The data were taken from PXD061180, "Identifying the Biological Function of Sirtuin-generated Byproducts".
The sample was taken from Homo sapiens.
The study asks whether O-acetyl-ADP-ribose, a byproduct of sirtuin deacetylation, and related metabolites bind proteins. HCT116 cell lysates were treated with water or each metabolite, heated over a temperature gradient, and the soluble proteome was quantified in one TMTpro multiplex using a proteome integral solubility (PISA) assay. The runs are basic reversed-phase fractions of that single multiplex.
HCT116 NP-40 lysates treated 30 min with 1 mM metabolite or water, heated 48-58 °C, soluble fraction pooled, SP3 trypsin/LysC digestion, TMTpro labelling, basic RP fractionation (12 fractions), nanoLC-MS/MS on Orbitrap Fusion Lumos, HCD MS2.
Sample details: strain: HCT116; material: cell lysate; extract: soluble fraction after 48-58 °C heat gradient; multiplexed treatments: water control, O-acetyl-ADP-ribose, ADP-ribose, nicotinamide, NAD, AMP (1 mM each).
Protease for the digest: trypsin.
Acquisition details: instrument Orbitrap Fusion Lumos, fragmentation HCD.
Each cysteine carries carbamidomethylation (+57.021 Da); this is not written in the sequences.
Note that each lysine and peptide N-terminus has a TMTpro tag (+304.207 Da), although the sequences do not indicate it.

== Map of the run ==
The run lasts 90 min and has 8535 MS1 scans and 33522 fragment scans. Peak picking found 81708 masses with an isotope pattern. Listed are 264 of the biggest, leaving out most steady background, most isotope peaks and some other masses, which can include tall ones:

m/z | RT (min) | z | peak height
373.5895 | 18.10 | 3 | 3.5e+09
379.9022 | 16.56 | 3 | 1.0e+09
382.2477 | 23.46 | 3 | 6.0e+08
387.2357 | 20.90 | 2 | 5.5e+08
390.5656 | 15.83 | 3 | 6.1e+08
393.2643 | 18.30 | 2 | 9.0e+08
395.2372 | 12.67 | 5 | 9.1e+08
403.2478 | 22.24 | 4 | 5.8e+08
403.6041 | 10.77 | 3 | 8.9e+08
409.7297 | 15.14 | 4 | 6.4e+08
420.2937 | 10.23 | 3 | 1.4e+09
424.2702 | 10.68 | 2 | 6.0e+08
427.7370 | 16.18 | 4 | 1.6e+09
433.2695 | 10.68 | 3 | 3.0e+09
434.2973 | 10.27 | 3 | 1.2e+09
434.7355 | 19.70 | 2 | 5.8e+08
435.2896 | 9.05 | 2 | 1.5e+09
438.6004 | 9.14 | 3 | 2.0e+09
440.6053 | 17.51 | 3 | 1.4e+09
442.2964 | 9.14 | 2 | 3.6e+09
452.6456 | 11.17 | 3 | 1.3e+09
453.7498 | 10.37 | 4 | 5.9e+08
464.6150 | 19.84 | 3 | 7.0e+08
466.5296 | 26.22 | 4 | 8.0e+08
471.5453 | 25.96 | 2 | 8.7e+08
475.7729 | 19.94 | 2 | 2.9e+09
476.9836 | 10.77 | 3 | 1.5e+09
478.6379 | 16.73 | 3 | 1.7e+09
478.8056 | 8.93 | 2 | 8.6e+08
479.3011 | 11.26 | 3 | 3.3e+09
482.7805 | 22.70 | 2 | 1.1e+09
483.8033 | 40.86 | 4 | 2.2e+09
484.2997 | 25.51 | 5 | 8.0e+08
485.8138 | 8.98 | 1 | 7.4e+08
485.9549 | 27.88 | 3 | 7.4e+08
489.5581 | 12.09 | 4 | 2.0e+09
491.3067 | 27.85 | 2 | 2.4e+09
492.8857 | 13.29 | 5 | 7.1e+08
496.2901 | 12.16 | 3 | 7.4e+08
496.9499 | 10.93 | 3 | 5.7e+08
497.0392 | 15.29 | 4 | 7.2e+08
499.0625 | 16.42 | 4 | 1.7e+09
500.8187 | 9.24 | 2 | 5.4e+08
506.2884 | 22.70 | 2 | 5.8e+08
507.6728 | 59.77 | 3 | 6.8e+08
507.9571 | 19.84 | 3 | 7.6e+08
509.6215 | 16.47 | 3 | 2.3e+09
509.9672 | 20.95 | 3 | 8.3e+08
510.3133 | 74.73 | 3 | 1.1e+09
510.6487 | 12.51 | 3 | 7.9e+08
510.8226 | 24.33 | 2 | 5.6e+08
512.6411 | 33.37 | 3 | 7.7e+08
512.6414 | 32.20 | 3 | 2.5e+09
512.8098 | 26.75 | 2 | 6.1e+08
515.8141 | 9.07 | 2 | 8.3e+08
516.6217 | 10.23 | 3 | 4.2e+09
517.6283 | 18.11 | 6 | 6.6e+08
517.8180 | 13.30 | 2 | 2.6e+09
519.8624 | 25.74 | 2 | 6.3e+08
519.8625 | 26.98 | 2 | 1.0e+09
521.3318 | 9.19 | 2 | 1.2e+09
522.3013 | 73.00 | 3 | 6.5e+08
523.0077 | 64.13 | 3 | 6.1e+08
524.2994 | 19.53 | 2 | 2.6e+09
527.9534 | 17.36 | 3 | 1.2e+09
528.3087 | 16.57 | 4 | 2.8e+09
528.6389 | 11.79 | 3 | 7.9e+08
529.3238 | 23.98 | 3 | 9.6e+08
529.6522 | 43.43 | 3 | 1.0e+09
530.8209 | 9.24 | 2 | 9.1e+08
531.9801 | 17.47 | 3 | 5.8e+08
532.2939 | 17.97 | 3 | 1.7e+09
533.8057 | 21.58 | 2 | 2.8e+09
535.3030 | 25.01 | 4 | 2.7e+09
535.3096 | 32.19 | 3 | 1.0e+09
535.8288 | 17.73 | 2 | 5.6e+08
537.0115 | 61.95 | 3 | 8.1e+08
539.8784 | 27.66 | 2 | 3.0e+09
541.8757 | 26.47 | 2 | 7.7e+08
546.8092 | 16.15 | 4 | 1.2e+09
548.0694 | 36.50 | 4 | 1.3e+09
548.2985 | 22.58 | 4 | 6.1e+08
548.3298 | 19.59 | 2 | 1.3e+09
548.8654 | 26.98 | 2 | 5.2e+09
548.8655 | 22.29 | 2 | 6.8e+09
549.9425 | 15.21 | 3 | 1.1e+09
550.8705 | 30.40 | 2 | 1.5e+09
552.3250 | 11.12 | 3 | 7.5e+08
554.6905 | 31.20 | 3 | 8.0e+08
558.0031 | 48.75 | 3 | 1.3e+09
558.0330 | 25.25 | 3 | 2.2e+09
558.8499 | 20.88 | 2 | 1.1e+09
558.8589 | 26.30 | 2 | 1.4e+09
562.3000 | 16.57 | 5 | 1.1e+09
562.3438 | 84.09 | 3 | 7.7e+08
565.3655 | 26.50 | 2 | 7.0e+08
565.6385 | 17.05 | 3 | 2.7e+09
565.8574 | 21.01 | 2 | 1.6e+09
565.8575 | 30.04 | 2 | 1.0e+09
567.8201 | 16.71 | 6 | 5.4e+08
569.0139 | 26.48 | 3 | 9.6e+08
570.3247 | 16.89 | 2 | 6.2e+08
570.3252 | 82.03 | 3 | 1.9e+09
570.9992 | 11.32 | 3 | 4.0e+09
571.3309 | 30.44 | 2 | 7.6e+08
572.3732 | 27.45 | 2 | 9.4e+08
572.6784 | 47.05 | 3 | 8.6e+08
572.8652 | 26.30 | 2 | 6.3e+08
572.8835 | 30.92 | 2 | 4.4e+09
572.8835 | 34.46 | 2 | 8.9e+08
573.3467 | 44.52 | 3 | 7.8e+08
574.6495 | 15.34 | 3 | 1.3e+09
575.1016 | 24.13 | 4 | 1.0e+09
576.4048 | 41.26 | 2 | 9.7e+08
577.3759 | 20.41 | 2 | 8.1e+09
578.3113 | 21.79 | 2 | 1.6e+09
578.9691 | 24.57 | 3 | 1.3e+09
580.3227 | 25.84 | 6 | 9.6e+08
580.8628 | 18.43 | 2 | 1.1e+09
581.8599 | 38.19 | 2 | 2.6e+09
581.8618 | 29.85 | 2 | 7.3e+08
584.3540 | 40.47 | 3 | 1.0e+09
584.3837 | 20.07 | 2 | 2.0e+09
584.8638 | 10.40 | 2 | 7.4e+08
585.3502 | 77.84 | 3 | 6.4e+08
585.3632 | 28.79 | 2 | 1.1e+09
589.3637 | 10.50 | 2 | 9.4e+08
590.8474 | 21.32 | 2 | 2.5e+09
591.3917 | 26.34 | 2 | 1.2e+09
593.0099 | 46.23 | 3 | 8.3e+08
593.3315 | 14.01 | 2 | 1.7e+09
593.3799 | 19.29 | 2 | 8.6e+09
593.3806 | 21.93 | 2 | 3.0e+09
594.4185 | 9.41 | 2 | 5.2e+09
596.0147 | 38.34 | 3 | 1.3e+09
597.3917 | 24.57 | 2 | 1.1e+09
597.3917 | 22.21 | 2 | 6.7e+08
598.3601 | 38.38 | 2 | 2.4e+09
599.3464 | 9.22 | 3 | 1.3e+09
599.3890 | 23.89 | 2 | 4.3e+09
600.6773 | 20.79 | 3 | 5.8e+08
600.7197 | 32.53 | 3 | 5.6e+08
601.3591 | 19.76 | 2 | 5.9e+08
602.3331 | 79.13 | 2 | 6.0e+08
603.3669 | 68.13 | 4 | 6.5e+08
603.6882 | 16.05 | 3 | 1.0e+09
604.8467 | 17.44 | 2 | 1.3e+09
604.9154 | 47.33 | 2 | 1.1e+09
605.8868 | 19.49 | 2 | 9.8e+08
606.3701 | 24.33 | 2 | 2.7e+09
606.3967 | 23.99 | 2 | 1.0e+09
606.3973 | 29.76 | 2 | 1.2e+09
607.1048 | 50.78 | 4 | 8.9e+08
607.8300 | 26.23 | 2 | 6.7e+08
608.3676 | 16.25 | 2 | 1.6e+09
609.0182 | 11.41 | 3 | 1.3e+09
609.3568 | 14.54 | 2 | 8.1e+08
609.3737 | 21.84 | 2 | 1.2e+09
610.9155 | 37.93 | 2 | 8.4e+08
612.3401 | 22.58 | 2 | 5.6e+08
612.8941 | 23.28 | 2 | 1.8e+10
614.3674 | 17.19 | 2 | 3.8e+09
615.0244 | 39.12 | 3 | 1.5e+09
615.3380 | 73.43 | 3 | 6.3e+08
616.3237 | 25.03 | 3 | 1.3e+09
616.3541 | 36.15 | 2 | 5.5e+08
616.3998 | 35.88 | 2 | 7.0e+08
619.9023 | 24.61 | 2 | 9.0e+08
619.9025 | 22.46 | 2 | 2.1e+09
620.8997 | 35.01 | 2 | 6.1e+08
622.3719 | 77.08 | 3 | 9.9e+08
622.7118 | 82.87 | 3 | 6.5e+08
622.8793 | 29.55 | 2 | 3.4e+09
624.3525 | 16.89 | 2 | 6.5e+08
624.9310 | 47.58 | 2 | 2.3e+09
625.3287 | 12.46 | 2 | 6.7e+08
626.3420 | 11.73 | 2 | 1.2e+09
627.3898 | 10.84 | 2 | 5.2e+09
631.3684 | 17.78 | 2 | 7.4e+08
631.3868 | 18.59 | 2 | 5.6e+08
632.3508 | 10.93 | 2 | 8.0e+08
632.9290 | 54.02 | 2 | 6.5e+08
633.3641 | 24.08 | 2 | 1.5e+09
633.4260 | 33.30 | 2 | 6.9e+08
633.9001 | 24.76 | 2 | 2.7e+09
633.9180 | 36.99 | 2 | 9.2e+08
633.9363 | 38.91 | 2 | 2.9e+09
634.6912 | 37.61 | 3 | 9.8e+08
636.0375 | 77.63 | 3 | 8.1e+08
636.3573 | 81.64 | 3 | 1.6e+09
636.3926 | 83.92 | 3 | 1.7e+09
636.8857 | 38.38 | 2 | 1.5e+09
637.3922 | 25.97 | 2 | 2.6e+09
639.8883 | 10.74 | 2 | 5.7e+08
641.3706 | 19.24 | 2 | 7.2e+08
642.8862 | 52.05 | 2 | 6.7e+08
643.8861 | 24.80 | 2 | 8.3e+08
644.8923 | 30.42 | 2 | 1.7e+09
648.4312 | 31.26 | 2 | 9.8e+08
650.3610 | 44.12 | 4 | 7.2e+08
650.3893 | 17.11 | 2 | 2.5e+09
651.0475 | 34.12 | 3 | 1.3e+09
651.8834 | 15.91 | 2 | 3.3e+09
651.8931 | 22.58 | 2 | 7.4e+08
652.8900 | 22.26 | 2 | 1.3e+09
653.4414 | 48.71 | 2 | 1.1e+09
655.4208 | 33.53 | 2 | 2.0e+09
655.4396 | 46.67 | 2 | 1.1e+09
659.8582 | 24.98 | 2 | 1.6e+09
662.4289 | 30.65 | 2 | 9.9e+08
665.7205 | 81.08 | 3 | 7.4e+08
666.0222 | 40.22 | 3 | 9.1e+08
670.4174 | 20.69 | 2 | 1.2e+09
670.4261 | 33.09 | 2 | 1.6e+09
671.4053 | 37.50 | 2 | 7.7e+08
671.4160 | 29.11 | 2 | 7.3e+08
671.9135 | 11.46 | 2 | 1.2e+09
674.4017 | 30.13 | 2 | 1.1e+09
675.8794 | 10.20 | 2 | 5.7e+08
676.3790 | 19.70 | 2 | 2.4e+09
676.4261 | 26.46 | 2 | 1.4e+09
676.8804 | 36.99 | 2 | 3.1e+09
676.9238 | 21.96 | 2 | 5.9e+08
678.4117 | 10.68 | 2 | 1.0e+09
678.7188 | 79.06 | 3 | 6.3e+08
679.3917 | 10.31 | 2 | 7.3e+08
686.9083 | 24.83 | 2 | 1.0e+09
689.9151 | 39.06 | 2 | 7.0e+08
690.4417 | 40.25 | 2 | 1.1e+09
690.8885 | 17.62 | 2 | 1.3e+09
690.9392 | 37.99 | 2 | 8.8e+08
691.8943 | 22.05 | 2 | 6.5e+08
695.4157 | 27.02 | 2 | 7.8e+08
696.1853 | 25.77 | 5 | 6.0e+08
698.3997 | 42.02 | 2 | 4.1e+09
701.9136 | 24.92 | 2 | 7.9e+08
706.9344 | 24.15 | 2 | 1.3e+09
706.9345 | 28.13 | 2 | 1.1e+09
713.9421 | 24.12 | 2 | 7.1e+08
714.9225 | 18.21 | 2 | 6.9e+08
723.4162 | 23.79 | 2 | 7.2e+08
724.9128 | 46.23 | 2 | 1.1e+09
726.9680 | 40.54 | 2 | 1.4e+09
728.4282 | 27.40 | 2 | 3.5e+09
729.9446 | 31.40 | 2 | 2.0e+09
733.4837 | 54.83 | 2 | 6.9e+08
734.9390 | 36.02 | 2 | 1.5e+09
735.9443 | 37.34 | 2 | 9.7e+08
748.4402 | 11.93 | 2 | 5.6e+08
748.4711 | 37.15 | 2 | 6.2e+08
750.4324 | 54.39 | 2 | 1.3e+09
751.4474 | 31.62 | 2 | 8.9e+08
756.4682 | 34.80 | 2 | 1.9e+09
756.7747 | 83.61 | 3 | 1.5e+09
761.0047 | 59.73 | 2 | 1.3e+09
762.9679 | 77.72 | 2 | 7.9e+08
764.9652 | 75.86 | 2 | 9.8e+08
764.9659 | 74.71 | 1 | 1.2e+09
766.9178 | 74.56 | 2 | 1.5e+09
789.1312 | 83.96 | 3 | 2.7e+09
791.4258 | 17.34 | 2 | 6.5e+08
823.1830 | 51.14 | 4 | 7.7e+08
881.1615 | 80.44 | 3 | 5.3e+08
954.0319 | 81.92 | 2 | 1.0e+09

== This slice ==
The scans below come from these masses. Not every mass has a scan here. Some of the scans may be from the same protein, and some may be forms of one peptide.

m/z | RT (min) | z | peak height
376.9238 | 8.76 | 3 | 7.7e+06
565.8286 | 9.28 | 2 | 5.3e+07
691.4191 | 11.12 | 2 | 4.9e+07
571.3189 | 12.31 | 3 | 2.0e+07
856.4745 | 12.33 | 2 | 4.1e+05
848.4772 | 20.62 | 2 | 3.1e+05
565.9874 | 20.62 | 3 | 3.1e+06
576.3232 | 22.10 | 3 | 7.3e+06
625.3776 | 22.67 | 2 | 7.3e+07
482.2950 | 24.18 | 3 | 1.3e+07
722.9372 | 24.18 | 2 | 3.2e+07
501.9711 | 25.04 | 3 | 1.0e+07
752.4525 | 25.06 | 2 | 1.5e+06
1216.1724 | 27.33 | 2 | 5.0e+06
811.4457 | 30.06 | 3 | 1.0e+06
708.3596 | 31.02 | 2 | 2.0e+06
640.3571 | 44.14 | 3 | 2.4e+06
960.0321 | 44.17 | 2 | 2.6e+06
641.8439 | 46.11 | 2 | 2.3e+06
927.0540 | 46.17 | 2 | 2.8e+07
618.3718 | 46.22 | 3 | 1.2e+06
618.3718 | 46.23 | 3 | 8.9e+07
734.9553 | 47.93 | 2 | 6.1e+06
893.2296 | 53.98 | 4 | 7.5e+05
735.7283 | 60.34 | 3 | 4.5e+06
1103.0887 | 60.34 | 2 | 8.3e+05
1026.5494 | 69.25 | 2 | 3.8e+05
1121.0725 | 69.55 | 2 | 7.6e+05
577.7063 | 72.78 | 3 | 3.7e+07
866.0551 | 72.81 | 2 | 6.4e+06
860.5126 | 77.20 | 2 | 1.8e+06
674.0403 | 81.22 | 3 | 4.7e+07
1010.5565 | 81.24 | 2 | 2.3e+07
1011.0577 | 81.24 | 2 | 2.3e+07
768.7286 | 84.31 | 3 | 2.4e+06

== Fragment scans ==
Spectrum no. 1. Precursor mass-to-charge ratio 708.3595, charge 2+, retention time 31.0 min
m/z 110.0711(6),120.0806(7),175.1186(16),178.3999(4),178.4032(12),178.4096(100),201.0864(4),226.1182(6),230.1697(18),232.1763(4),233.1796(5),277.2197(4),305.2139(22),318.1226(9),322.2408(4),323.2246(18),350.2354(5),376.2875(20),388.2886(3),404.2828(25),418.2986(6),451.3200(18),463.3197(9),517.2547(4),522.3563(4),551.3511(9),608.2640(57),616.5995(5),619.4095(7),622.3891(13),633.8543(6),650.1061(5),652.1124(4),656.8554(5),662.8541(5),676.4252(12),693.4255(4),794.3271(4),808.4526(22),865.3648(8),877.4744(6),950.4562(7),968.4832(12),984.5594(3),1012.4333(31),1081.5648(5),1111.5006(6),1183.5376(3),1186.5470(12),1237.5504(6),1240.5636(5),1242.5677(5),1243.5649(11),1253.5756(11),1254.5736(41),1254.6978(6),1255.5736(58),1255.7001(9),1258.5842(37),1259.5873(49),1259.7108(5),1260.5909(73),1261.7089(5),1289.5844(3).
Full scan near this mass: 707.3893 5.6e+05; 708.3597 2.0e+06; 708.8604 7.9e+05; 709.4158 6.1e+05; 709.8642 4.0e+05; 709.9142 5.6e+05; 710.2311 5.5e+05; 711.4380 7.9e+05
Labelled peaks:
y1 175.1186
y4 608.2640
y6 794.3271
y7 865.3648
y8 1012.4333
b1 404.2828
b2 551.3511
b3 622.3891
b4 693.4255
b5 808.4526
b6 968.4832
b7 1081.5648
y2-NH3 318.1226
a1 376.2875
imm. F 120.0806
cleaved tag 305.2139
Best hit: VFAADCLCR, probability 99%

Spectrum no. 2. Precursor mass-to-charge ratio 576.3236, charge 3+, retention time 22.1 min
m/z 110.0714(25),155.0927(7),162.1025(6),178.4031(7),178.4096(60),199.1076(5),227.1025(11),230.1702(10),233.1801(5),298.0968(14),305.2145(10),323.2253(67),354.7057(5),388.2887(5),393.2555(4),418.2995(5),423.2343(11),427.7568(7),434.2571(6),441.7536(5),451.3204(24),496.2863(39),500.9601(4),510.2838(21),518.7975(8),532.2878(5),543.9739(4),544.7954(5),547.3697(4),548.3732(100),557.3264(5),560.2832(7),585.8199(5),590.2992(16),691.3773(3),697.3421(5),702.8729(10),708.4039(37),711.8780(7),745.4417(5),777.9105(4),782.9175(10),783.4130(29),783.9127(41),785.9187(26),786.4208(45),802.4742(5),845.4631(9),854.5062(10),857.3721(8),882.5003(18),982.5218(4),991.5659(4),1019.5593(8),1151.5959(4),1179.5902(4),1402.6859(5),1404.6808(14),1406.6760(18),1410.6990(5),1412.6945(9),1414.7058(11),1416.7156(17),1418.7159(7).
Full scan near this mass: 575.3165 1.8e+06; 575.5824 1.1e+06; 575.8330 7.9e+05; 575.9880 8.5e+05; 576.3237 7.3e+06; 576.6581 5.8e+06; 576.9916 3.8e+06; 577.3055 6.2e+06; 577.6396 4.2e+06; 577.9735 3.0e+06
Labelled peaks:
y1 451.3204
y2 548.3732
y3 708.4039
y3^2 354.7057
y4 845.4631
y4^2 423.2343
y5 982.5218
b4 745.4417
b5 882.5003
b5^2 441.7536
b6 1019.5593
b6^2 510.2838
b7 1179.5902
b7^2 590.2992
y3-NH3 691.3773
a5 854.5062
a6 991.5659
a7 1151.5959
imm. H 110.0714
cleaved tag 305.2145
Best hit: PEITHHCPK, probability 98%

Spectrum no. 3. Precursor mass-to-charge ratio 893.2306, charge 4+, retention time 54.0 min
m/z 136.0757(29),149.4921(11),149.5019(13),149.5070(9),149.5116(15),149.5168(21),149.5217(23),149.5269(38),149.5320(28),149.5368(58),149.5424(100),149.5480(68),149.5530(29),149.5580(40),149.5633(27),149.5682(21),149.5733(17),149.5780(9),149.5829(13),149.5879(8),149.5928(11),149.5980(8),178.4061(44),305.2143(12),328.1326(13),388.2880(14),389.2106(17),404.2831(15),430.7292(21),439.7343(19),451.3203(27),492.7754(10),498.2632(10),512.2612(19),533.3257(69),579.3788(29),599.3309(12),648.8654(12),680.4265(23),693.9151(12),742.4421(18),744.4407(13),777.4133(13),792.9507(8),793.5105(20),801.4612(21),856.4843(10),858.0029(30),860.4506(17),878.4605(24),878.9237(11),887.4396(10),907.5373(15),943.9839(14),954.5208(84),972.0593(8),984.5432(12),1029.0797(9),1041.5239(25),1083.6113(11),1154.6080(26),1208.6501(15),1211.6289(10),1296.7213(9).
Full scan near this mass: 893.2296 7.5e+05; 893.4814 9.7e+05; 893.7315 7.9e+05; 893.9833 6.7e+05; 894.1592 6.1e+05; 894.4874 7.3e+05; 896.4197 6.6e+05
Labelled peaks:
y1 451.3203
y2 579.3788
y3 742.4421
y5 954.5208
y6^2 693.9151
y7^2 744.4407
y8^2 801.4612
y9^2 858.0029
y10^2 907.5373
y11^2 972.0593
y12^2 1029.0797
y16^2 1208.6501
b1 404.2831
b2 533.3257
b4 777.4133
b5 878.4605
b6 1041.5239
b7 1154.6080
b8 1211.6289
y8-NH3^2 792.9507
b5-H2O 860.4506
imm. Y 136.0757
cleaved tag 305.2143
Best hit: VEPM(+15.99)TYLGSSQNEVLNTKPDYQK, probability 99%
Probably mixed in: HSVEVQVNVM(+15.99)SENILTGAK/3 at m/z 893.83, with y4 680.4265, y5 793.5105, b5 856.4843, b6 984.5432, b7 1083.6113, b9 1296.7213

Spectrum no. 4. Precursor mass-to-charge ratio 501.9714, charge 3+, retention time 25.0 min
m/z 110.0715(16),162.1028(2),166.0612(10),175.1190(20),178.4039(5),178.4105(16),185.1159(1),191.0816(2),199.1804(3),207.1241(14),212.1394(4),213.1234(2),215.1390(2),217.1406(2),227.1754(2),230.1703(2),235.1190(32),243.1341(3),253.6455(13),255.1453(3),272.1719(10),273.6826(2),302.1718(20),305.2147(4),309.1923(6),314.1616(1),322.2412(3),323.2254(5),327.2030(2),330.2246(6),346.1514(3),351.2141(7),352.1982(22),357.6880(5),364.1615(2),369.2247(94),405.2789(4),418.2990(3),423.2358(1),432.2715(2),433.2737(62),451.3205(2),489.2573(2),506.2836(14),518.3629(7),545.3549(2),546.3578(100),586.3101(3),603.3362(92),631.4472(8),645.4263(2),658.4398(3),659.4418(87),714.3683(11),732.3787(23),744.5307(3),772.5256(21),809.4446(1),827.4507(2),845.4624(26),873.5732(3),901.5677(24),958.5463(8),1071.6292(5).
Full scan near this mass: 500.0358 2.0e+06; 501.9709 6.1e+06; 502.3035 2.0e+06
Labelled peaks:
y1 175.1190
y2 272.1719
y3 369.2247
y3^2 185.1159
y4 506.2836
y4^2 253.6455
y5 603.3362
y5^2 302.1718
y6 732.3787
y7 845.4624
y7^2 423.2358
y8 958.5463
y9 1071.6292
b1 433.2737
b2 546.3578
b3 659.4418
b4 772.5256
b5 901.5677
y2-NH3 255.1453
y3-H2O 351.2141
y3-NH3 352.1982
y4-NH3 489.2573
y5-NH3 586.3101
y6-H2O 714.3683
y6-H2O^2 357.6880
y7-H2O 827.4507
a1 405.2789
a2 518.3629
a3 631.4472
a4 744.5307
a5 873.5732
internal LL-CO 199.1804
internal PH-CO 207.1241
internal IE-CO 215.1390
internal LL 227.1754
internal PH 235.1190
internal IE 243.1341
internal EPH-H2O 346.1514
internal EPH 364.1615
imm. H 110.0715
cleaved tag 305.2147
Best hit: QLLIEPHPPR, probability 99%

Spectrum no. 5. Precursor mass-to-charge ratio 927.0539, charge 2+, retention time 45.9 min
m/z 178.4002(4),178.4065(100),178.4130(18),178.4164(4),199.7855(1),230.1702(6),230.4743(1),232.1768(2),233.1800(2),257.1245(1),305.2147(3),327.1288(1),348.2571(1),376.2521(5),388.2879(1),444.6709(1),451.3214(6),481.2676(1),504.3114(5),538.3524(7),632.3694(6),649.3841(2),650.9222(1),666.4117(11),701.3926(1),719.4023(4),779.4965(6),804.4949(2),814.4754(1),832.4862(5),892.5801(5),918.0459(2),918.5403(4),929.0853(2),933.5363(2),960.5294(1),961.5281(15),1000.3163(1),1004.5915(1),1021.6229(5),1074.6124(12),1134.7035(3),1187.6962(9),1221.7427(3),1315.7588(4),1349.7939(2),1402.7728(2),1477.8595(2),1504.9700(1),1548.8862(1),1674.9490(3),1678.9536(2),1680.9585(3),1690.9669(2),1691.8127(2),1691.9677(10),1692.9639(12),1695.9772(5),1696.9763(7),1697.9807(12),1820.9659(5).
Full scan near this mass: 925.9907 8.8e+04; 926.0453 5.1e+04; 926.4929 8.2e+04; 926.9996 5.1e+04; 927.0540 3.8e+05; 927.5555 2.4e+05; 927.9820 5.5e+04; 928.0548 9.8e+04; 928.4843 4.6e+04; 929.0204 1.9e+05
Labelled peaks:
y1 451.3214
y2 538.3524
y3 666.4117
y4 779.4965
y5 892.5801
y6 1021.6229
y7 1134.7035
y8 1221.7427
y9 1349.7939
y10 1477.8595
b1 376.2521
b2 504.3114
b3 632.3694
b4 719.4023
b5 832.4862
b6 961.5281
b7 1074.6124
b8 1187.6962
b9 1315.7588
y3-NH3 649.3841
y6-NH3 1004.5915
b4-H2O 701.3926
b5-H2O 814.4754
a1 348.2571
a5 804.4949
a6 933.5363
precursor-H2O^2 918.0459
precursor-NH3^2 918.5403
cleaved tag 305.2147
Best hit: AQQSLELIQSK, probability 99%

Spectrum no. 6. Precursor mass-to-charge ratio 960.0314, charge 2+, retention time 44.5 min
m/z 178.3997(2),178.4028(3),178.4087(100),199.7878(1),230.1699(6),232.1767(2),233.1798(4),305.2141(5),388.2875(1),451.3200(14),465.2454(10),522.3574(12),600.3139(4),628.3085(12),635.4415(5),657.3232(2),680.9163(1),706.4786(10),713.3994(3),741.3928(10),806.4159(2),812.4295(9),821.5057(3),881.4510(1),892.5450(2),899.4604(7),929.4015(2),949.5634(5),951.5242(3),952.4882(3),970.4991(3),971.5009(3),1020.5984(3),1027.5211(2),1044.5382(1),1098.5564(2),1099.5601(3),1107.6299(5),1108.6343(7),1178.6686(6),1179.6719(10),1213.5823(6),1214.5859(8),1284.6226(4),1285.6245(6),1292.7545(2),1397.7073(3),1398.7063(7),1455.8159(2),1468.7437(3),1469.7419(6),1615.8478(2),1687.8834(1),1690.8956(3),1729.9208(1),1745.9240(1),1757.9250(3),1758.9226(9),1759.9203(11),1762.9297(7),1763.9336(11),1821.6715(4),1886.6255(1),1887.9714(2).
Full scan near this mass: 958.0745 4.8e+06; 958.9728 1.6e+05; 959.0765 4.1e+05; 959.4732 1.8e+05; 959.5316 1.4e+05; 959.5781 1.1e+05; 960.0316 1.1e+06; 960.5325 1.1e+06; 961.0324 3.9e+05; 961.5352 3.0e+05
Labelled peaks:
y1 451.3200
y2 522.3574
y3 635.4415
y4 706.4786
y5 821.5057
y6 892.5450
y7 949.5634
y8 1020.5984
y9 1107.6299
y10 1178.6686
b1 465.2454
b2 628.3085
b3 741.3928
b4 812.4295
b5 899.4604
b6 970.4991
b7 1027.5211
b8 1098.5564
b9 1213.5823
b10 1284.6226
b11 1397.7073
b12 1468.7437
b5-H2O 881.4510
b6-H2O 952.4882
a2 600.3139
a3 713.3994
precursor-NH3^2 951.5242
cleaved tag 305.2141
b6 isotope 971.5009
b8 isotope 1099.5601
b9 isotope 1214.5859
Best hit: CYIASAGADALAK, probability 99%

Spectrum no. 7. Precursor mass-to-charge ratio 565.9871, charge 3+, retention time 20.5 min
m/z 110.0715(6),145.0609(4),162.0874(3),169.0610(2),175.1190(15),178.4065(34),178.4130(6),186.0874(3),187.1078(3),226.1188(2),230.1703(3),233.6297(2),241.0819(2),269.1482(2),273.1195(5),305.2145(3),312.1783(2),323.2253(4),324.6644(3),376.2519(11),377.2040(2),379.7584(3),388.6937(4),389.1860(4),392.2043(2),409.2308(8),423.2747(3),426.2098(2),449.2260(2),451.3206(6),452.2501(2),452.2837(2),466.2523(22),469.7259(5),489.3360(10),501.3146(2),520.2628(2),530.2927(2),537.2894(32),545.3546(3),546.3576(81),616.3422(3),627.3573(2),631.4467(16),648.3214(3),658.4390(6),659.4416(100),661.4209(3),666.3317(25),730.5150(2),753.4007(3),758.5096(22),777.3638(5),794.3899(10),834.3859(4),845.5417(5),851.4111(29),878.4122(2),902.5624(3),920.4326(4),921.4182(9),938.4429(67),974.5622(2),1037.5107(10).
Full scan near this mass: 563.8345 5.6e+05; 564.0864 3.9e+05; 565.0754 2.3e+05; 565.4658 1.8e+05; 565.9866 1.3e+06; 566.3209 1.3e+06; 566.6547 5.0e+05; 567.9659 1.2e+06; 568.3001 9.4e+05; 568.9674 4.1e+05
Labelled peaks:
y1 175.1190
y2 312.1783
y3 409.2308
y4 466.2523
y4^2 233.6297
y5 537.2894
y5^2 269.1482
y6 666.3317
y7 794.3899
y8 851.4111
y8^2 426.2098
y9 938.4429
y9^2 469.7259
y10 1037.5107
b1 376.2519
b2 489.3360
b3 546.3576
b4 659.4416
b5 758.5096
b6 845.5417
b7 902.5624
y3-NH3 392.2043
y4-NH3 449.2260
y5-NH3 520.2628
y6-H2O 648.3214
y6-H2O^2 324.6644
y7-NH3 777.3638
y7-H2O^2 388.6937
y7-NH3^2 389.1860
y8-NH3 834.3859
y9-H2O 920.4326
y9-NH3 921.4182
a4 631.4467
a5 730.5150
internal SG 145.0609
internal GQ 186.0874
internal VS 187.1078
internal AGP 226.1188
internal SGQ 273.1195
imm. H 110.0715
cleaved tag 305.2145
Best hit: ALGLVSGQEAGPHR, probability 99%

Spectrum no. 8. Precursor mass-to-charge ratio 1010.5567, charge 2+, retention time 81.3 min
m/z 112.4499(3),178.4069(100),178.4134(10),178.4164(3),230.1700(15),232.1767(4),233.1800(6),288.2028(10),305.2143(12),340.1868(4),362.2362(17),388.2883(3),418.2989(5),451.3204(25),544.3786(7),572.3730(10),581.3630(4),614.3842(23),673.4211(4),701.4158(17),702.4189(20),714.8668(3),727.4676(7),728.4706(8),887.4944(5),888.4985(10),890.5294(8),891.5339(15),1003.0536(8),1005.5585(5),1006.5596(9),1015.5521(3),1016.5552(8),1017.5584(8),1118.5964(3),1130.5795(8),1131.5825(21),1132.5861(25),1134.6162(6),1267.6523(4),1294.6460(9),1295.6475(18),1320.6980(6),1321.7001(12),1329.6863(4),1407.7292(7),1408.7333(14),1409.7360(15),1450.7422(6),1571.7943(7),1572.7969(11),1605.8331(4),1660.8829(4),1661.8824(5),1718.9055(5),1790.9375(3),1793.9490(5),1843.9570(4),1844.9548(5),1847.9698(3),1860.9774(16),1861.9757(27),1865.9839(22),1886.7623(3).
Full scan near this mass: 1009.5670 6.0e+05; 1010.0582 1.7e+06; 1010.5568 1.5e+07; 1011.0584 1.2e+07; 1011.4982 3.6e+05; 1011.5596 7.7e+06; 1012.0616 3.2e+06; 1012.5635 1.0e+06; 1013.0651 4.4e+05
Labelled peaks:
y1 451.3204
y2 614.3842
y3 727.4676
y4 890.5294
y5 1005.5585
b1 362.2362
b3 572.3730
b4 701.4158
b5 887.4944
b6 1015.5521
b7 1130.5795
a3 544.3786
a4 673.4211
cleaved tag 305.2143
Best hit: GPLEWQDYIYK, probability 99%

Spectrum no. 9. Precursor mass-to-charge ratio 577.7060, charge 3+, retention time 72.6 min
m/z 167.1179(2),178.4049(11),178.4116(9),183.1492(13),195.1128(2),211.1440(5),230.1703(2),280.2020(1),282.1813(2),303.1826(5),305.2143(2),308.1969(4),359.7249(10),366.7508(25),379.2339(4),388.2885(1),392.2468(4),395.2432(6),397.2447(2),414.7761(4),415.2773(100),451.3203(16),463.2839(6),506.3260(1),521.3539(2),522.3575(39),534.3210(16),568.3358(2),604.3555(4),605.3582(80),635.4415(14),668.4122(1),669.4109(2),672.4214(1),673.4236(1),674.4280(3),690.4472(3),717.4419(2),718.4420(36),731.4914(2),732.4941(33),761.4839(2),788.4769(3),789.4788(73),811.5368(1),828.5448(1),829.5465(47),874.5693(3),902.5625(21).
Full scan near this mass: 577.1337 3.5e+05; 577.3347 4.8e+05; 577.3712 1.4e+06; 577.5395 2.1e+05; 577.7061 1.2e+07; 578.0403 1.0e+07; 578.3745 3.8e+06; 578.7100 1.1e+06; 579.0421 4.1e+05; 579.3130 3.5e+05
Labelled peaks:
y1 451.3203
y2 522.3575
y3 635.4415
y4 732.4941
y4^2 366.7508
y5 829.5465
y5^2 415.2773
b1 392.2468
b2 463.2839
b3 534.3210
b4 605.3582
b5 718.4420
b6 789.4788
b7 902.5625
a3 506.3260
a5 690.4472
a6 761.4839
a7 874.5693
internal PP-CO 167.1179
internal LP-CO 183.1492
internal PP 195.1128
internal LP 211.1440
internal ALP 282.1813
internal LPP 308.1969
internal ALPP 379.2339
cleaved tag 305.2143
Best hit: SAAAIALPPIAK, probability 99%

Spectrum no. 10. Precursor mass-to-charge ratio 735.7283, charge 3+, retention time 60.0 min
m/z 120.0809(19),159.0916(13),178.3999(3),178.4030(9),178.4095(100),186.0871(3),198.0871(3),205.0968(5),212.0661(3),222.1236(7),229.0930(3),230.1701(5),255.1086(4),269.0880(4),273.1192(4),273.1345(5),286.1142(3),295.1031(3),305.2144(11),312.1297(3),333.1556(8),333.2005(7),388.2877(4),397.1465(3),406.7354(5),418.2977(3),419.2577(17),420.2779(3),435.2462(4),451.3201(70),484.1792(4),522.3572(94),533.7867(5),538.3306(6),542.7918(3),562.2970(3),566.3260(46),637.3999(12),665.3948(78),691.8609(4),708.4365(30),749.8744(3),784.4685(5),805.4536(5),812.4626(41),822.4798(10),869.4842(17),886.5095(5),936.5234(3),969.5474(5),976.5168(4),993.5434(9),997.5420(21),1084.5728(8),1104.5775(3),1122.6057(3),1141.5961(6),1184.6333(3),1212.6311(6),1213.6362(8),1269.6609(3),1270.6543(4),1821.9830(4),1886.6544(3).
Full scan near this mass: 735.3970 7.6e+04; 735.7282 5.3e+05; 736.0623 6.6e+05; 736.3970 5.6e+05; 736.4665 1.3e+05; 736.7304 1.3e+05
Labelled peaks:
y1 451.3201
y2 522.3572
y3 708.4365
y4 822.4798
y5 936.5234
y6 993.5434
b1 419.2577
b2 566.3260
b3 665.3948
b4 812.4626
b5 869.4842
b6 997.5420
b7 1084.5728
b8 1141.5961
b9 1212.6311
b10 1269.6609
y4-NH3 805.4536
y6-NH3 976.5168
y8-NH3 1104.5775
a2 538.3306
a3 637.3999
a4 784.4685
a6 969.5474
a9 1184.6333
internal GQ 186.0871
internal FG 205.0968
internal NN 229.0930
internal GQS-H2O 255.1086
internal GQS 273.1192
internal GNN 286.1142
internal FGQ 333.1556
imm. F 120.0809
imm. W 159.0916
cleaved tag 305.2144
b9 isotope 1213.6362
b10 isotope 1270.6543
Best hit: NFVFGQSGAGNNWAK, probability 99%

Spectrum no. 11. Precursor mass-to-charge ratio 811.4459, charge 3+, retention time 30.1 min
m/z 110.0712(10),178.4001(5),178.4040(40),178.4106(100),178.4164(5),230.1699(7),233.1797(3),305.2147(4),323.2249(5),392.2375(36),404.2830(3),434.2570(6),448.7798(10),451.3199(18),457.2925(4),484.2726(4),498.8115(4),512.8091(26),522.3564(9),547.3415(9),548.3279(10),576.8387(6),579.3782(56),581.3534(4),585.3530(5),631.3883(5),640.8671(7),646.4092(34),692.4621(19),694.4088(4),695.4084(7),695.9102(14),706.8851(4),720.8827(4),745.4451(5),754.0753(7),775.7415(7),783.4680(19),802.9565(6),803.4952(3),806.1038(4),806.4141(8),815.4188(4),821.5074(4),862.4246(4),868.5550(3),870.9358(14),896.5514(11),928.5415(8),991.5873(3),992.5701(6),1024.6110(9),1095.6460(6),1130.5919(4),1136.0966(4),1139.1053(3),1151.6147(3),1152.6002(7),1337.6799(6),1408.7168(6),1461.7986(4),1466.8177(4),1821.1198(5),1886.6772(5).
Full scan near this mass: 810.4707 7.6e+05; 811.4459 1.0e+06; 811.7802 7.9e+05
Labelled peaks:
y1 451.3199
y2 522.3564
y3 579.3782
y4 692.4621
y5 821.5074
y7 992.5701
y8 1152.6002
y10 1337.6799
y11 1408.7168
b1 434.2570
b2 547.3415
b3 646.4092
b4 783.4680
b4^2 392.2375
b5 896.5514
b5^2 448.7798
b6 1024.6110
b6^2 512.8091
b7 1095.6460
b7^2 548.3279
b8^2 576.8387
b9^2 640.8671
b10^2 720.8827
b12^2 806.4141
b13^2 870.9358
b13-NH3^2 862.4246
a5 868.5550
imm. H 110.0712
cleaved tag 305.2147
Best hit: EIVHIQAGQCGNQ(+0.98)IGAK, probability 50%; else EIVHLQAGQCGNQ(+0.98)IGAK, probability 50%
Mass alone cannot separate the I and L versions.

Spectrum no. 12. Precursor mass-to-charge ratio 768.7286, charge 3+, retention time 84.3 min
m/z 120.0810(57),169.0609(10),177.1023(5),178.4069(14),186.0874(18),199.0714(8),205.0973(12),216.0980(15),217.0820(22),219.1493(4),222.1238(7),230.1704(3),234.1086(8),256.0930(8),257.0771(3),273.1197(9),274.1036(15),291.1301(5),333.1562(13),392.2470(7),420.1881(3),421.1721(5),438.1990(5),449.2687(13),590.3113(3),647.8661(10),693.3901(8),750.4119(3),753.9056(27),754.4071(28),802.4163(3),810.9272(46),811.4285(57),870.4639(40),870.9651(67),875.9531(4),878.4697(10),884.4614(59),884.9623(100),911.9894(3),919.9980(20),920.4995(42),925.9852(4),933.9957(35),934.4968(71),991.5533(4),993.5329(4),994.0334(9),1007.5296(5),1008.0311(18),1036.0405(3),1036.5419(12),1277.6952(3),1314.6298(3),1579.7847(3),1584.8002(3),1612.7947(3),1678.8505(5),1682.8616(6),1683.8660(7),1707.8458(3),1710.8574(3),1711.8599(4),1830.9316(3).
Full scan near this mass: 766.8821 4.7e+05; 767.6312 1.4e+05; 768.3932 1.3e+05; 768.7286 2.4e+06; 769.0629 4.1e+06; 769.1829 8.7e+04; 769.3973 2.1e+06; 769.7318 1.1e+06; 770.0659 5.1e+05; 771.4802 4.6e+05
Labelled peaks:
y2 234.1086
y3 291.1301
y4 438.1990
b1 392.2470
b2 449.2687
b4 693.3901
b5 750.4119
b6 878.4697
b7 991.5533
b9^2 647.8661
b11^2 753.9056
b12^2 810.9272
b13^2 884.4614
b14^2 933.9957
b15^2 1007.5296
b16^2 1036.0405
y2-H2O 216.0980
y2-NH3 217.0820
y3-H2O 273.1197
y3-NH3 274.1036
y4-H2O 420.1881
y4-NH3 421.1721
b9-NH3 1277.6952
b12-NH3^2 802.4163
b13-NH3^2 875.9531
internal FGQ 333.1562
imm. F 120.0810
b11^2 isotope 754.4071
b12^2 isotope 811.4285
b13^2 isotope 884.9623
b14^2 isotope 934.4968
Best hit: SGPFGQIFRPDNFVFGQS, probability 99%

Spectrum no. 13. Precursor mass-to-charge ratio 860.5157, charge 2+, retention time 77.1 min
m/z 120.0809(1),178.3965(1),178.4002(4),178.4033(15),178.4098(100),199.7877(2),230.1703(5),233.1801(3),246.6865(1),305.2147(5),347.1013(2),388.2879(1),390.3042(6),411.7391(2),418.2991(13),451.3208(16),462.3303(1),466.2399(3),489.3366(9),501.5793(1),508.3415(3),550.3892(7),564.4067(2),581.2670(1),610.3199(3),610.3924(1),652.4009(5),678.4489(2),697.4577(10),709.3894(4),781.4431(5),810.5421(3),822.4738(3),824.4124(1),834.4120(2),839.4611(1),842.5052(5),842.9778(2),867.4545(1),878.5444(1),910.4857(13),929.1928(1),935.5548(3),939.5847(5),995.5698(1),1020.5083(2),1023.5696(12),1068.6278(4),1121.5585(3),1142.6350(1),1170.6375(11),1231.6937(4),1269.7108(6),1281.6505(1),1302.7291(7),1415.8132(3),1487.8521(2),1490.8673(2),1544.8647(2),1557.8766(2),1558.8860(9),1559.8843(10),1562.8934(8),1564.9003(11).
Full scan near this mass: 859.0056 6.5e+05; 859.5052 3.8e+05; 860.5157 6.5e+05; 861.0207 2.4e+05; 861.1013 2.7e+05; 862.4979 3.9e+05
Labelled peaks:
y1 451.3208
y2 550.3892
y3 697.4577
y4 810.5421
y5 939.5847
y6 1068.6278
y7 1231.6937
y8 1302.7291
b1 418.2991
b2 489.3366
b3 652.4009
b4 781.4431
b5 910.4857
b6 1023.5696
b7 1170.6375
b8 1269.7108
a1 390.3042
a6 995.5698
imm. F 120.0809
cleaved tag 305.2147
Best hit: IAYEEIFVK, probability 99%

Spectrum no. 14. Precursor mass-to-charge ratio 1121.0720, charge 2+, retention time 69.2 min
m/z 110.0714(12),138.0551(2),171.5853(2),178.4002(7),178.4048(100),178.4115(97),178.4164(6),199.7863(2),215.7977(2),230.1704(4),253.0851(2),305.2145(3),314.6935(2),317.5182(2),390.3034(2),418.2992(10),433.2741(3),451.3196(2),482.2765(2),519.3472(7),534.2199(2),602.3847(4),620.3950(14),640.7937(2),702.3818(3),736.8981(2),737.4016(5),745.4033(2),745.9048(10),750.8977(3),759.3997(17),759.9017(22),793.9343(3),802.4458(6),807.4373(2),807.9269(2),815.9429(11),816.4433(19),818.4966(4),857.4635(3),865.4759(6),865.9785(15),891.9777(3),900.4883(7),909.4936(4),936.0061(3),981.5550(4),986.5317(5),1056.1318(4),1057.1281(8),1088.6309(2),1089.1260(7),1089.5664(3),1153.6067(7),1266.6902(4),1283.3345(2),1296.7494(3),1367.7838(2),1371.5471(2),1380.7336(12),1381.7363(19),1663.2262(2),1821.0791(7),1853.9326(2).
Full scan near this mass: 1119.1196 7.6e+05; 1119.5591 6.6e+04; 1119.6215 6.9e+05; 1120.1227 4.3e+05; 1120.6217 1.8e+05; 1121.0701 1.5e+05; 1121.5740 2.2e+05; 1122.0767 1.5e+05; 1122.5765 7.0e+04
Labelled peaks:
y2 253.0851
b1 418.2992
b2 519.3472
b3 620.3950
b5 818.4966
b6 981.5550
b8 1153.6067
b9 1266.6902
b10 1380.7336
b11^2 759.3997
b12^2 815.9429
b13^2 865.4759
b3-H2O 602.3847
b15-NH3^2 936.0061
a1 390.3034
internal PTYGD 534.2199
imm. H 110.0714
cleaved tag 305.2145
b11^2 isotope 759.9017
b12^2 isotope 816.4433
b10 isotope 1381.7363
Best hit: LTTPTYGDLNHLVSATM(+15.99)S, probability 99%

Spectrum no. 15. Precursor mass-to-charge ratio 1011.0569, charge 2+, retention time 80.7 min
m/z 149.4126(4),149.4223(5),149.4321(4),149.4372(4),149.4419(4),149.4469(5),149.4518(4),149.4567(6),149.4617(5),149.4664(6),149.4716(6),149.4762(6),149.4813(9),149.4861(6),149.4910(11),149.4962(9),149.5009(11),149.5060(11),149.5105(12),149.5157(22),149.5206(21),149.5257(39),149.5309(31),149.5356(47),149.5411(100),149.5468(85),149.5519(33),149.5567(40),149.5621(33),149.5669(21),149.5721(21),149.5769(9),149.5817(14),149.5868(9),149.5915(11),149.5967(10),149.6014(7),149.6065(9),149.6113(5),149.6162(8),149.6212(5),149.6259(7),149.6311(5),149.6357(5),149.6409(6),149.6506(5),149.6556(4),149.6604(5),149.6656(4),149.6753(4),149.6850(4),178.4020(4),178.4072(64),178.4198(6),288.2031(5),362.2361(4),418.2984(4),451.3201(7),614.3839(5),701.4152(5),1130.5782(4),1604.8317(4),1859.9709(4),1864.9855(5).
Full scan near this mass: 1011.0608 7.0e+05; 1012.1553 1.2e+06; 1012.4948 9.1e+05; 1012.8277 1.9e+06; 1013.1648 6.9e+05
Labelled peaks:
y1 451.3201
y2 614.3839
b1 362.2361
b4 701.4152
b7 1130.5782
Best hit: GPLEWQDYIYK at M+1, probability 45%

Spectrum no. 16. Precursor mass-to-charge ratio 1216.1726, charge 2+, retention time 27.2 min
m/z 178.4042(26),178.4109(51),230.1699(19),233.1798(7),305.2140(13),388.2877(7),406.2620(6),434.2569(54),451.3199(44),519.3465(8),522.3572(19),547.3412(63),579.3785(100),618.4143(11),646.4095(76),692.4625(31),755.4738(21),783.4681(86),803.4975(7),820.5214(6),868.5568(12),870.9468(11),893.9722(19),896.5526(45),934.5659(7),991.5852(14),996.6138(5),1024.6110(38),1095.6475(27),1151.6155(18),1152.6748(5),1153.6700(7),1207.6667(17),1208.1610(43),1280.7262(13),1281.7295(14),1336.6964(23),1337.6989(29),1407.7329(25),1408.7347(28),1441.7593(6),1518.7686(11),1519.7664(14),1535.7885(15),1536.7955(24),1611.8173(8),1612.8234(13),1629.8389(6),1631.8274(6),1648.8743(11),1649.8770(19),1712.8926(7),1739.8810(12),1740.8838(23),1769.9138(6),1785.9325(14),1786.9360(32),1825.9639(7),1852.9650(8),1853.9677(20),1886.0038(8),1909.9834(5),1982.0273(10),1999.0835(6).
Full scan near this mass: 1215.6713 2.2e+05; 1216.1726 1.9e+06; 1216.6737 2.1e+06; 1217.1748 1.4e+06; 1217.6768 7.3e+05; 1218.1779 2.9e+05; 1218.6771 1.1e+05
Labelled peaks:
y1 451.3199
y2 522.3572
y3 579.3785
y4 692.4625
y5 820.5214
y6 934.5659
y7 991.5852
y8 1151.6155
y10 1336.6964
y11 1407.7329
y12 1535.7885
y13 1648.8743
y14 1785.9325
b1 434.2569
b2 547.3412
b3 646.4095
b4 783.4681
b5 896.5526
b6 1024.6110
b7 1095.6475
b8 1152.6748
b9 1280.7262
b12 1611.8173
b13 1739.8810
b14 1852.9650
b15 1909.9834
y5-NH3 803.4975
y12-NH3 1518.7686
a1 406.2620
a2 519.3465
a3 618.4143
a4 755.4738
a5 868.5568
a6 996.6138
precursor-NH3^2 1207.6667
cleaved tag 305.2140
b8 isotope 1153.6700
precursor-NH3^2 isotope 1208.1610
b9 isotope 1281.7295
y10 isotope 1337.6989
y11 isotope 1408.7347
y12-NH3 isotope 1519.7664
y12 isotope 1536.7955
b12 isotope 1612.8234
y13 isotope 1649.8770
b13 isotope 1740.8838
Best hit: EIVHIQAGQCGNQIGAK, probability 50%; else EIVHLQAGQCGNQIGAK, probability 50%
Mass alone cannot separate the I and L versions.

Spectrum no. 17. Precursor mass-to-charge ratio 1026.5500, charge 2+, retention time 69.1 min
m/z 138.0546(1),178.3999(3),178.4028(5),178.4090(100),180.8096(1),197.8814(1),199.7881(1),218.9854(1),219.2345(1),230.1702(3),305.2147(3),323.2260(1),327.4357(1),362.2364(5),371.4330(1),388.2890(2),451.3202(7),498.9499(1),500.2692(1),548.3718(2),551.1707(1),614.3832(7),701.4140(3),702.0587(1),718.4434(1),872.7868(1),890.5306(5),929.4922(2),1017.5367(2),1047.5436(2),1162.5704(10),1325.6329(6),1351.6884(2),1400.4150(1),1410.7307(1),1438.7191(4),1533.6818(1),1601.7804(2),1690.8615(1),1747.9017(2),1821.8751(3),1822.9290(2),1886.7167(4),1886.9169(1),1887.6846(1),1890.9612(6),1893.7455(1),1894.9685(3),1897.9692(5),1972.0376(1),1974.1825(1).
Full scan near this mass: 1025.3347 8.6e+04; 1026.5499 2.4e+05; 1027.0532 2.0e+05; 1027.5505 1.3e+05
Against scan 8, the neutral mass is about 31.99 Da heavier. Recurring here: scan 8's b1, b4, y1, y2 and y4. Moved by the same mass: scan 8's b6 to 1047.5436, b7 to 1162.5704.
Labelled peaks:
y1 451.3202
y2 614.3832
y4 890.5306
y7 1351.6884
y10 1690.8615
b1 362.2364
b4 701.4140
b6 1047.5436
b7 1162.5704
b8 1325.6329
b9 1438.7191
b10 1601.7804
a9 1410.7307
precursor-H2O^2 1017.5367
cleaved tag 305.2147
Best hit: GPLEW(+31.99)QDYIYK, probability 90%

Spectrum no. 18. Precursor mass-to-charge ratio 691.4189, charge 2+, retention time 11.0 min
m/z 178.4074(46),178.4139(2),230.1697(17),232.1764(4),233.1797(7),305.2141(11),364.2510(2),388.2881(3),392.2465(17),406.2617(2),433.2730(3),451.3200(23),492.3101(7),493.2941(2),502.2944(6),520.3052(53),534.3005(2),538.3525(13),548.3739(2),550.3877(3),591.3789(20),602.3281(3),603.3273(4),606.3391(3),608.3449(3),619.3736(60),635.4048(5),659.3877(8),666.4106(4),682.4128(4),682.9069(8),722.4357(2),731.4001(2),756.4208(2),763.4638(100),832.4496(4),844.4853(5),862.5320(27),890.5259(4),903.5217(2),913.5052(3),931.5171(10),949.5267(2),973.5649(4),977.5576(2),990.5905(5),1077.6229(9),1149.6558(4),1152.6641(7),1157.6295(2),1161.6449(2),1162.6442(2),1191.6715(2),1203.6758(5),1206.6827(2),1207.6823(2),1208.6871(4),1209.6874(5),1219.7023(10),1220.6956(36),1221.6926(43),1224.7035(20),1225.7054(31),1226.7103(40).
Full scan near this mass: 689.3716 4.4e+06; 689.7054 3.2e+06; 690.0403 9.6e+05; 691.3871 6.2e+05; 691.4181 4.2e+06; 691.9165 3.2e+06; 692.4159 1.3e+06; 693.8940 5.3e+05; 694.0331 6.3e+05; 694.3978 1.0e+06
Labelled peaks:
y1 451.3200
y2 538.3525
y3 635.4048
y4 763.4638
y5 862.5320
b1 433.2730
b2 520.3052
b3 619.3736
b5 844.4853
b6 931.5171
b2-H2O 502.2944
b6-H2O 913.5052
a2 492.3101
a3 591.3789
a6 903.5217
precursor-H2O^2 682.4128
precursor-NH3^2 682.9069
cleaved tag 305.2141
Best hit: QSVQPSK, probability 80%

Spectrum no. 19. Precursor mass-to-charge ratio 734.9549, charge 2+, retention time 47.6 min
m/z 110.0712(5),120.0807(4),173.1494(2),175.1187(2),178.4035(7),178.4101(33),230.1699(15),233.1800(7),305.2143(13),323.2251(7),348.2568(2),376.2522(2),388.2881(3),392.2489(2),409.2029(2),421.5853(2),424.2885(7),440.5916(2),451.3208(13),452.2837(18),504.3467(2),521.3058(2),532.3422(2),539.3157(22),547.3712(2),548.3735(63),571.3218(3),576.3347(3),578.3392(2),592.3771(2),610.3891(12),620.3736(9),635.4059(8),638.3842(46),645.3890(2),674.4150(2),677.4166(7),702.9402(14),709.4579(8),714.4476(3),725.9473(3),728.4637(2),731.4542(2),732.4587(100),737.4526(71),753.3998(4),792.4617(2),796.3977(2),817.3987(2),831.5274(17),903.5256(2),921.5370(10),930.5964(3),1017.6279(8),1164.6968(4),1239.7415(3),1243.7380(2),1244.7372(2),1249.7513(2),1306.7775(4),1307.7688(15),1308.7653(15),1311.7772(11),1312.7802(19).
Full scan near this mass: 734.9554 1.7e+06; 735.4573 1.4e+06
Labelled peaks:
y1 451.3208
y2 548.3735
y3 635.4059
y4 732.4587
y5 831.5274
y6 930.5964
y7 1017.6279
b1 452.2837
b2 539.3157
b3 638.3842
b4 737.4526
b6 921.5370
y4-H2O 714.4476
b2-H2O 521.3058
b3-H2O 620.3736
b6-H2O 903.5256
a1 424.2885
a3 610.3891
a4 709.4579
precursor-H2O^2 725.9473
imm. F 120.0807
cleaved tag 305.2143
Best hit: FSVVPSPK, probability 99%

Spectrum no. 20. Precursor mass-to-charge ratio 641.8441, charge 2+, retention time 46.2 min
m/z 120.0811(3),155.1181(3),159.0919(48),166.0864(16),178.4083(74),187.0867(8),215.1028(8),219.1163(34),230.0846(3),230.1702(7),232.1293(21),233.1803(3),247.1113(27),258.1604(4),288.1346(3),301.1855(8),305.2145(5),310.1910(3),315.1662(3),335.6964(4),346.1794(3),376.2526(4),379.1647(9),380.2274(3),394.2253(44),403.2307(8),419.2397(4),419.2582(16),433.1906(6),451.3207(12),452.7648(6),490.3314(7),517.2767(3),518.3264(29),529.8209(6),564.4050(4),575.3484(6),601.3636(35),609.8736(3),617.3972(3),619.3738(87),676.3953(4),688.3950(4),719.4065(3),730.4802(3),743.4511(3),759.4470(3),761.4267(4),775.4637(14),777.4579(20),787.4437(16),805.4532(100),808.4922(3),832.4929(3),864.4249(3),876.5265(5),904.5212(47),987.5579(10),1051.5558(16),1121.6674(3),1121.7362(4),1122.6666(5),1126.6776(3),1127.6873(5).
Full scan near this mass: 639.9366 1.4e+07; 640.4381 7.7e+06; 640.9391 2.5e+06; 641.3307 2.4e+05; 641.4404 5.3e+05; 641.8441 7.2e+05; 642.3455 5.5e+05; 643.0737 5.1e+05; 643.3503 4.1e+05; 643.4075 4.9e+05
Labelled peaks:
y2 232.1293
y3 379.1647
y7 864.4249
b1 419.2582
b2 518.3264
b3 619.3738
b4 805.4532
b5 904.5212
b6 1051.5558
y2-NH3 215.1028
y3-CH4SO 315.1662
b3-H2O 601.3636
b4-H2O 787.4437
b6-CH4SO 987.5579
a2 490.3314
a4 777.4579
a5 876.5265
internal VM(+15.99)-CO 219.1163
internal VM(+15.99) 247.1113
internal TW 288.1346
internal VM(+15.99)V 346.1794
internal WVM(+15.99) 433.1906
imm. W 159.0919
cleaved tag 305.2145
Best hit: NVTWVM(+15.99)VN, probability 99%

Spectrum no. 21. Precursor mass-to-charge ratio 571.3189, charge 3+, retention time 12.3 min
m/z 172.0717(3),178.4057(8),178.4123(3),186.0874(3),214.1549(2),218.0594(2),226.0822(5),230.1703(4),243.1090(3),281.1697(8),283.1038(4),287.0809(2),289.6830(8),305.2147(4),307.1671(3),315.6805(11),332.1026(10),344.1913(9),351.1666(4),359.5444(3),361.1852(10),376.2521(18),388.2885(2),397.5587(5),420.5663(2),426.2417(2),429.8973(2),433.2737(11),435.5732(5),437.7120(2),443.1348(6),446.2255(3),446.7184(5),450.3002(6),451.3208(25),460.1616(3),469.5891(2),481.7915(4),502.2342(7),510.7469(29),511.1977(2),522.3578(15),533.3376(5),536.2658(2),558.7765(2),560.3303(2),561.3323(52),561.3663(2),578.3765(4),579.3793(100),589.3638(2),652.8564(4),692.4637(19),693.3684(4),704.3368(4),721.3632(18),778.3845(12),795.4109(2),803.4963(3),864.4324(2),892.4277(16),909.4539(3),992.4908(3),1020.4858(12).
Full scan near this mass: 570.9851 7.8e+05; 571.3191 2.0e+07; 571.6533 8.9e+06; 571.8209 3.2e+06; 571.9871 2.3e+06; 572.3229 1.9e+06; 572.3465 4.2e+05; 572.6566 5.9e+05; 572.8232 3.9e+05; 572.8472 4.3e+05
Labelled peaks:
y1 451.3208
y2 522.3578
y3 579.3793
y4 692.4637
b1 376.2521
b2 433.2737
b3 561.3323
b4 721.3632
b5 778.3845
b6 892.4277
b7 1020.4858
y3-H2O 561.3663
y5-NH3 803.4963
b4-NH3 704.3368
a3 533.3376
a4 693.3684
a6 864.4324
a7 992.4908
internal GN 172.0717
internal GQ 186.0874
internal CG 218.0594
internal NQ 243.1090
internal CGN 332.1026
internal QCGN 460.1616
cleaved tag 305.2147
Best hit: AGQCGNQIGAK, probability 99%

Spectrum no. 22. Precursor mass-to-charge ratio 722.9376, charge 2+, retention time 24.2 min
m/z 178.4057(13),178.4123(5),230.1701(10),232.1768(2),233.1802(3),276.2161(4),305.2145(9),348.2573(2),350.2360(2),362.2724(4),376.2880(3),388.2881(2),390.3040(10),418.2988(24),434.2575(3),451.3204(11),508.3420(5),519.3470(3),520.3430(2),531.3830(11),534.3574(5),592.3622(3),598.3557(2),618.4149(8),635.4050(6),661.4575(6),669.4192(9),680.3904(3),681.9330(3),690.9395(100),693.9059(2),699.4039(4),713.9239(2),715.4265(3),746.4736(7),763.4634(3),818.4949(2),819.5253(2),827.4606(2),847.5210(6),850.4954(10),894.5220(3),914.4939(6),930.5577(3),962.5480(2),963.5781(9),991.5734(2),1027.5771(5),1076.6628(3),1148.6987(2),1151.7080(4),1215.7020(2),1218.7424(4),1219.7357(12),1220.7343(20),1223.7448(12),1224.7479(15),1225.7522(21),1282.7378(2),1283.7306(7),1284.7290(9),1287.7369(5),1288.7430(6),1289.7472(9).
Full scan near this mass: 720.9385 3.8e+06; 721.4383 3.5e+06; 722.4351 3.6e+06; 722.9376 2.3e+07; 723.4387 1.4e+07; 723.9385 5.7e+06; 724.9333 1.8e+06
Labelled peaks:
y1 451.3204
y2 598.3557
y3 699.4039
y4 827.4606
y5 914.4939
y6 1027.5771
b1 418.2988
b2 531.3830
b3 618.4149
b4 746.4736
b5 847.5210
y2-CH4SO 534.3574
y3-CH4SO 635.4050
y4-CH4SO 763.4634
y5-CH4SO 850.4954
y6-CH4SO 963.5781
b6-CH4SO 930.5577
a1 390.3040
a5 819.5253
precursor-CH4SO^2 690.9395
cleaved tag 305.2145
Best hit: LLSQTM(+15.99)K, probability 99%

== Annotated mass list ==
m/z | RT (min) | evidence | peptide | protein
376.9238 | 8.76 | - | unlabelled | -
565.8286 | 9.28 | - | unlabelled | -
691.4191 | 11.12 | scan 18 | QSVQPSK (uncertain) | KDM5C (or a close relative), if the peptide is right
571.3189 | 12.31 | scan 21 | AGQCGNQIGAK | TUBB4A (or a close relative)
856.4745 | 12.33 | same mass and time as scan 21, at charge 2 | AGQCGNQIGAK | TUBB4A (or a close relative)
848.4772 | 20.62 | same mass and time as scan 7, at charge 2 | ALGLVSGQEAGPHR | KDM5C
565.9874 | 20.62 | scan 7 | ALGLVSGQEAGPHR | KDM5C
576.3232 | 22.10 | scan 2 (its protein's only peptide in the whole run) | PEITHHCPK | CDC42 (rests on one peptide)
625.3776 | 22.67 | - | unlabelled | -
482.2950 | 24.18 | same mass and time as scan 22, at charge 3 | LLSQTM(+15.99)K | LRBA
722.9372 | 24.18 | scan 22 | LLSQTM(+15.99)K | LRBA
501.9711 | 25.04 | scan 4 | QLLIEPHPPR | LRBA (or a close relative)
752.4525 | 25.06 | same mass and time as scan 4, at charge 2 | QLLIEPHPPR | LRBA (or a close relative)
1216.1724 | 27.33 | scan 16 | EIVHIQAGQCGNQIGAK (I or L uncertain) | TUBB4A (or a close relative)
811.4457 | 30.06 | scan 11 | EIVHIQAGQCGNQ(+0.98)IGAK (I or L uncertain) | TUBB4A (or a close relative)
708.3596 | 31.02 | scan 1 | VFAADCLCR | HEATR5B
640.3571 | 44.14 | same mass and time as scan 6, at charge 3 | CYIASAGADALAK | STRN
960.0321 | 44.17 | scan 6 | CYIASAGADALAK | STRN
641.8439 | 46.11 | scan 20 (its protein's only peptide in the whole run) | NVTWVM(+15.99)VN | KPNA4 (rests on one peptide)
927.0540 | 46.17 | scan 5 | AQQSLELIQSK | KTN1
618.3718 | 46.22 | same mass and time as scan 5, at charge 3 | AQQSLELIQSK | KTN1
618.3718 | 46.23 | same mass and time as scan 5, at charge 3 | AQQSLELIQSK | KTN1
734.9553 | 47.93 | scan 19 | FSVVPSPK | TUBB4A (or a close relative)
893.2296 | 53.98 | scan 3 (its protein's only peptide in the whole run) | VEPM(+15.99)TYLGSSQNEVLNTKPDYQK | DSN1 (rests on one peptide)
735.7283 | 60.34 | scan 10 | NFVFGQSGAGNNWAK | TUBB4A (or a close relative)
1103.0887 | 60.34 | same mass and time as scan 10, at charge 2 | NFVFGQSGAGNNWAK | TUBB4A (or a close relative)
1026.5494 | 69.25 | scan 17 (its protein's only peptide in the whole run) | GPLEW(+31.99)QDYIYK | GEMIN6 (rests on one peptide)
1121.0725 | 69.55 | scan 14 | LTTPTYGDLNHLVSATM(+15.99)S | TUBB4A (or a close relative)
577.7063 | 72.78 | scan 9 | SAAAIALPPIAK | LRBA (or a close relative)
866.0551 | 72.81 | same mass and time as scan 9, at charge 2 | SAAAIALPPIAK | LRBA (or a close relative)
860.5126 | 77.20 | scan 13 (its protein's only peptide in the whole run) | IAYEEIFVK | TFPI (rests on one peptide)
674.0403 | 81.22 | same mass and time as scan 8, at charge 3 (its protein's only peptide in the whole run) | GPLEWQDYIYK | GEMIN6 (rests on one peptide)
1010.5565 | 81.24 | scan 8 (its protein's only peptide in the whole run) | GPLEWQDYIYK | GEMIN6 (rests on one peptide)
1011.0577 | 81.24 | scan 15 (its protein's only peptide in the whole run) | GPLEWQDYIYK at M+1 (only a guess) | GEMIN6, if the peptide is right (rests on one peptide)
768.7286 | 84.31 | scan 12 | SGPFGQIFRPDNFVFGQS | TUBB4A (or a close relative)

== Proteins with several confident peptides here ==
- Scans 4, 9 and 22: 3 peptides of Lipopolysaccharide-responsive and beige-like anchor protein (LRBA, P50851). These scans cover residues 213-224, 1883-1889 and 2480-2489 of its 2863 residues. 2 of the peptides could also come from a close relative.
- Scans 10, 11, 12, 14, 16, 19 and 21: 6 peptides of Tubulin beta-4A chain (TUBB4A, P04350). These scans cover residues 3-19, 78-103, 167-174 and 217-234 of its 444 residues. Each could also come from a close relative.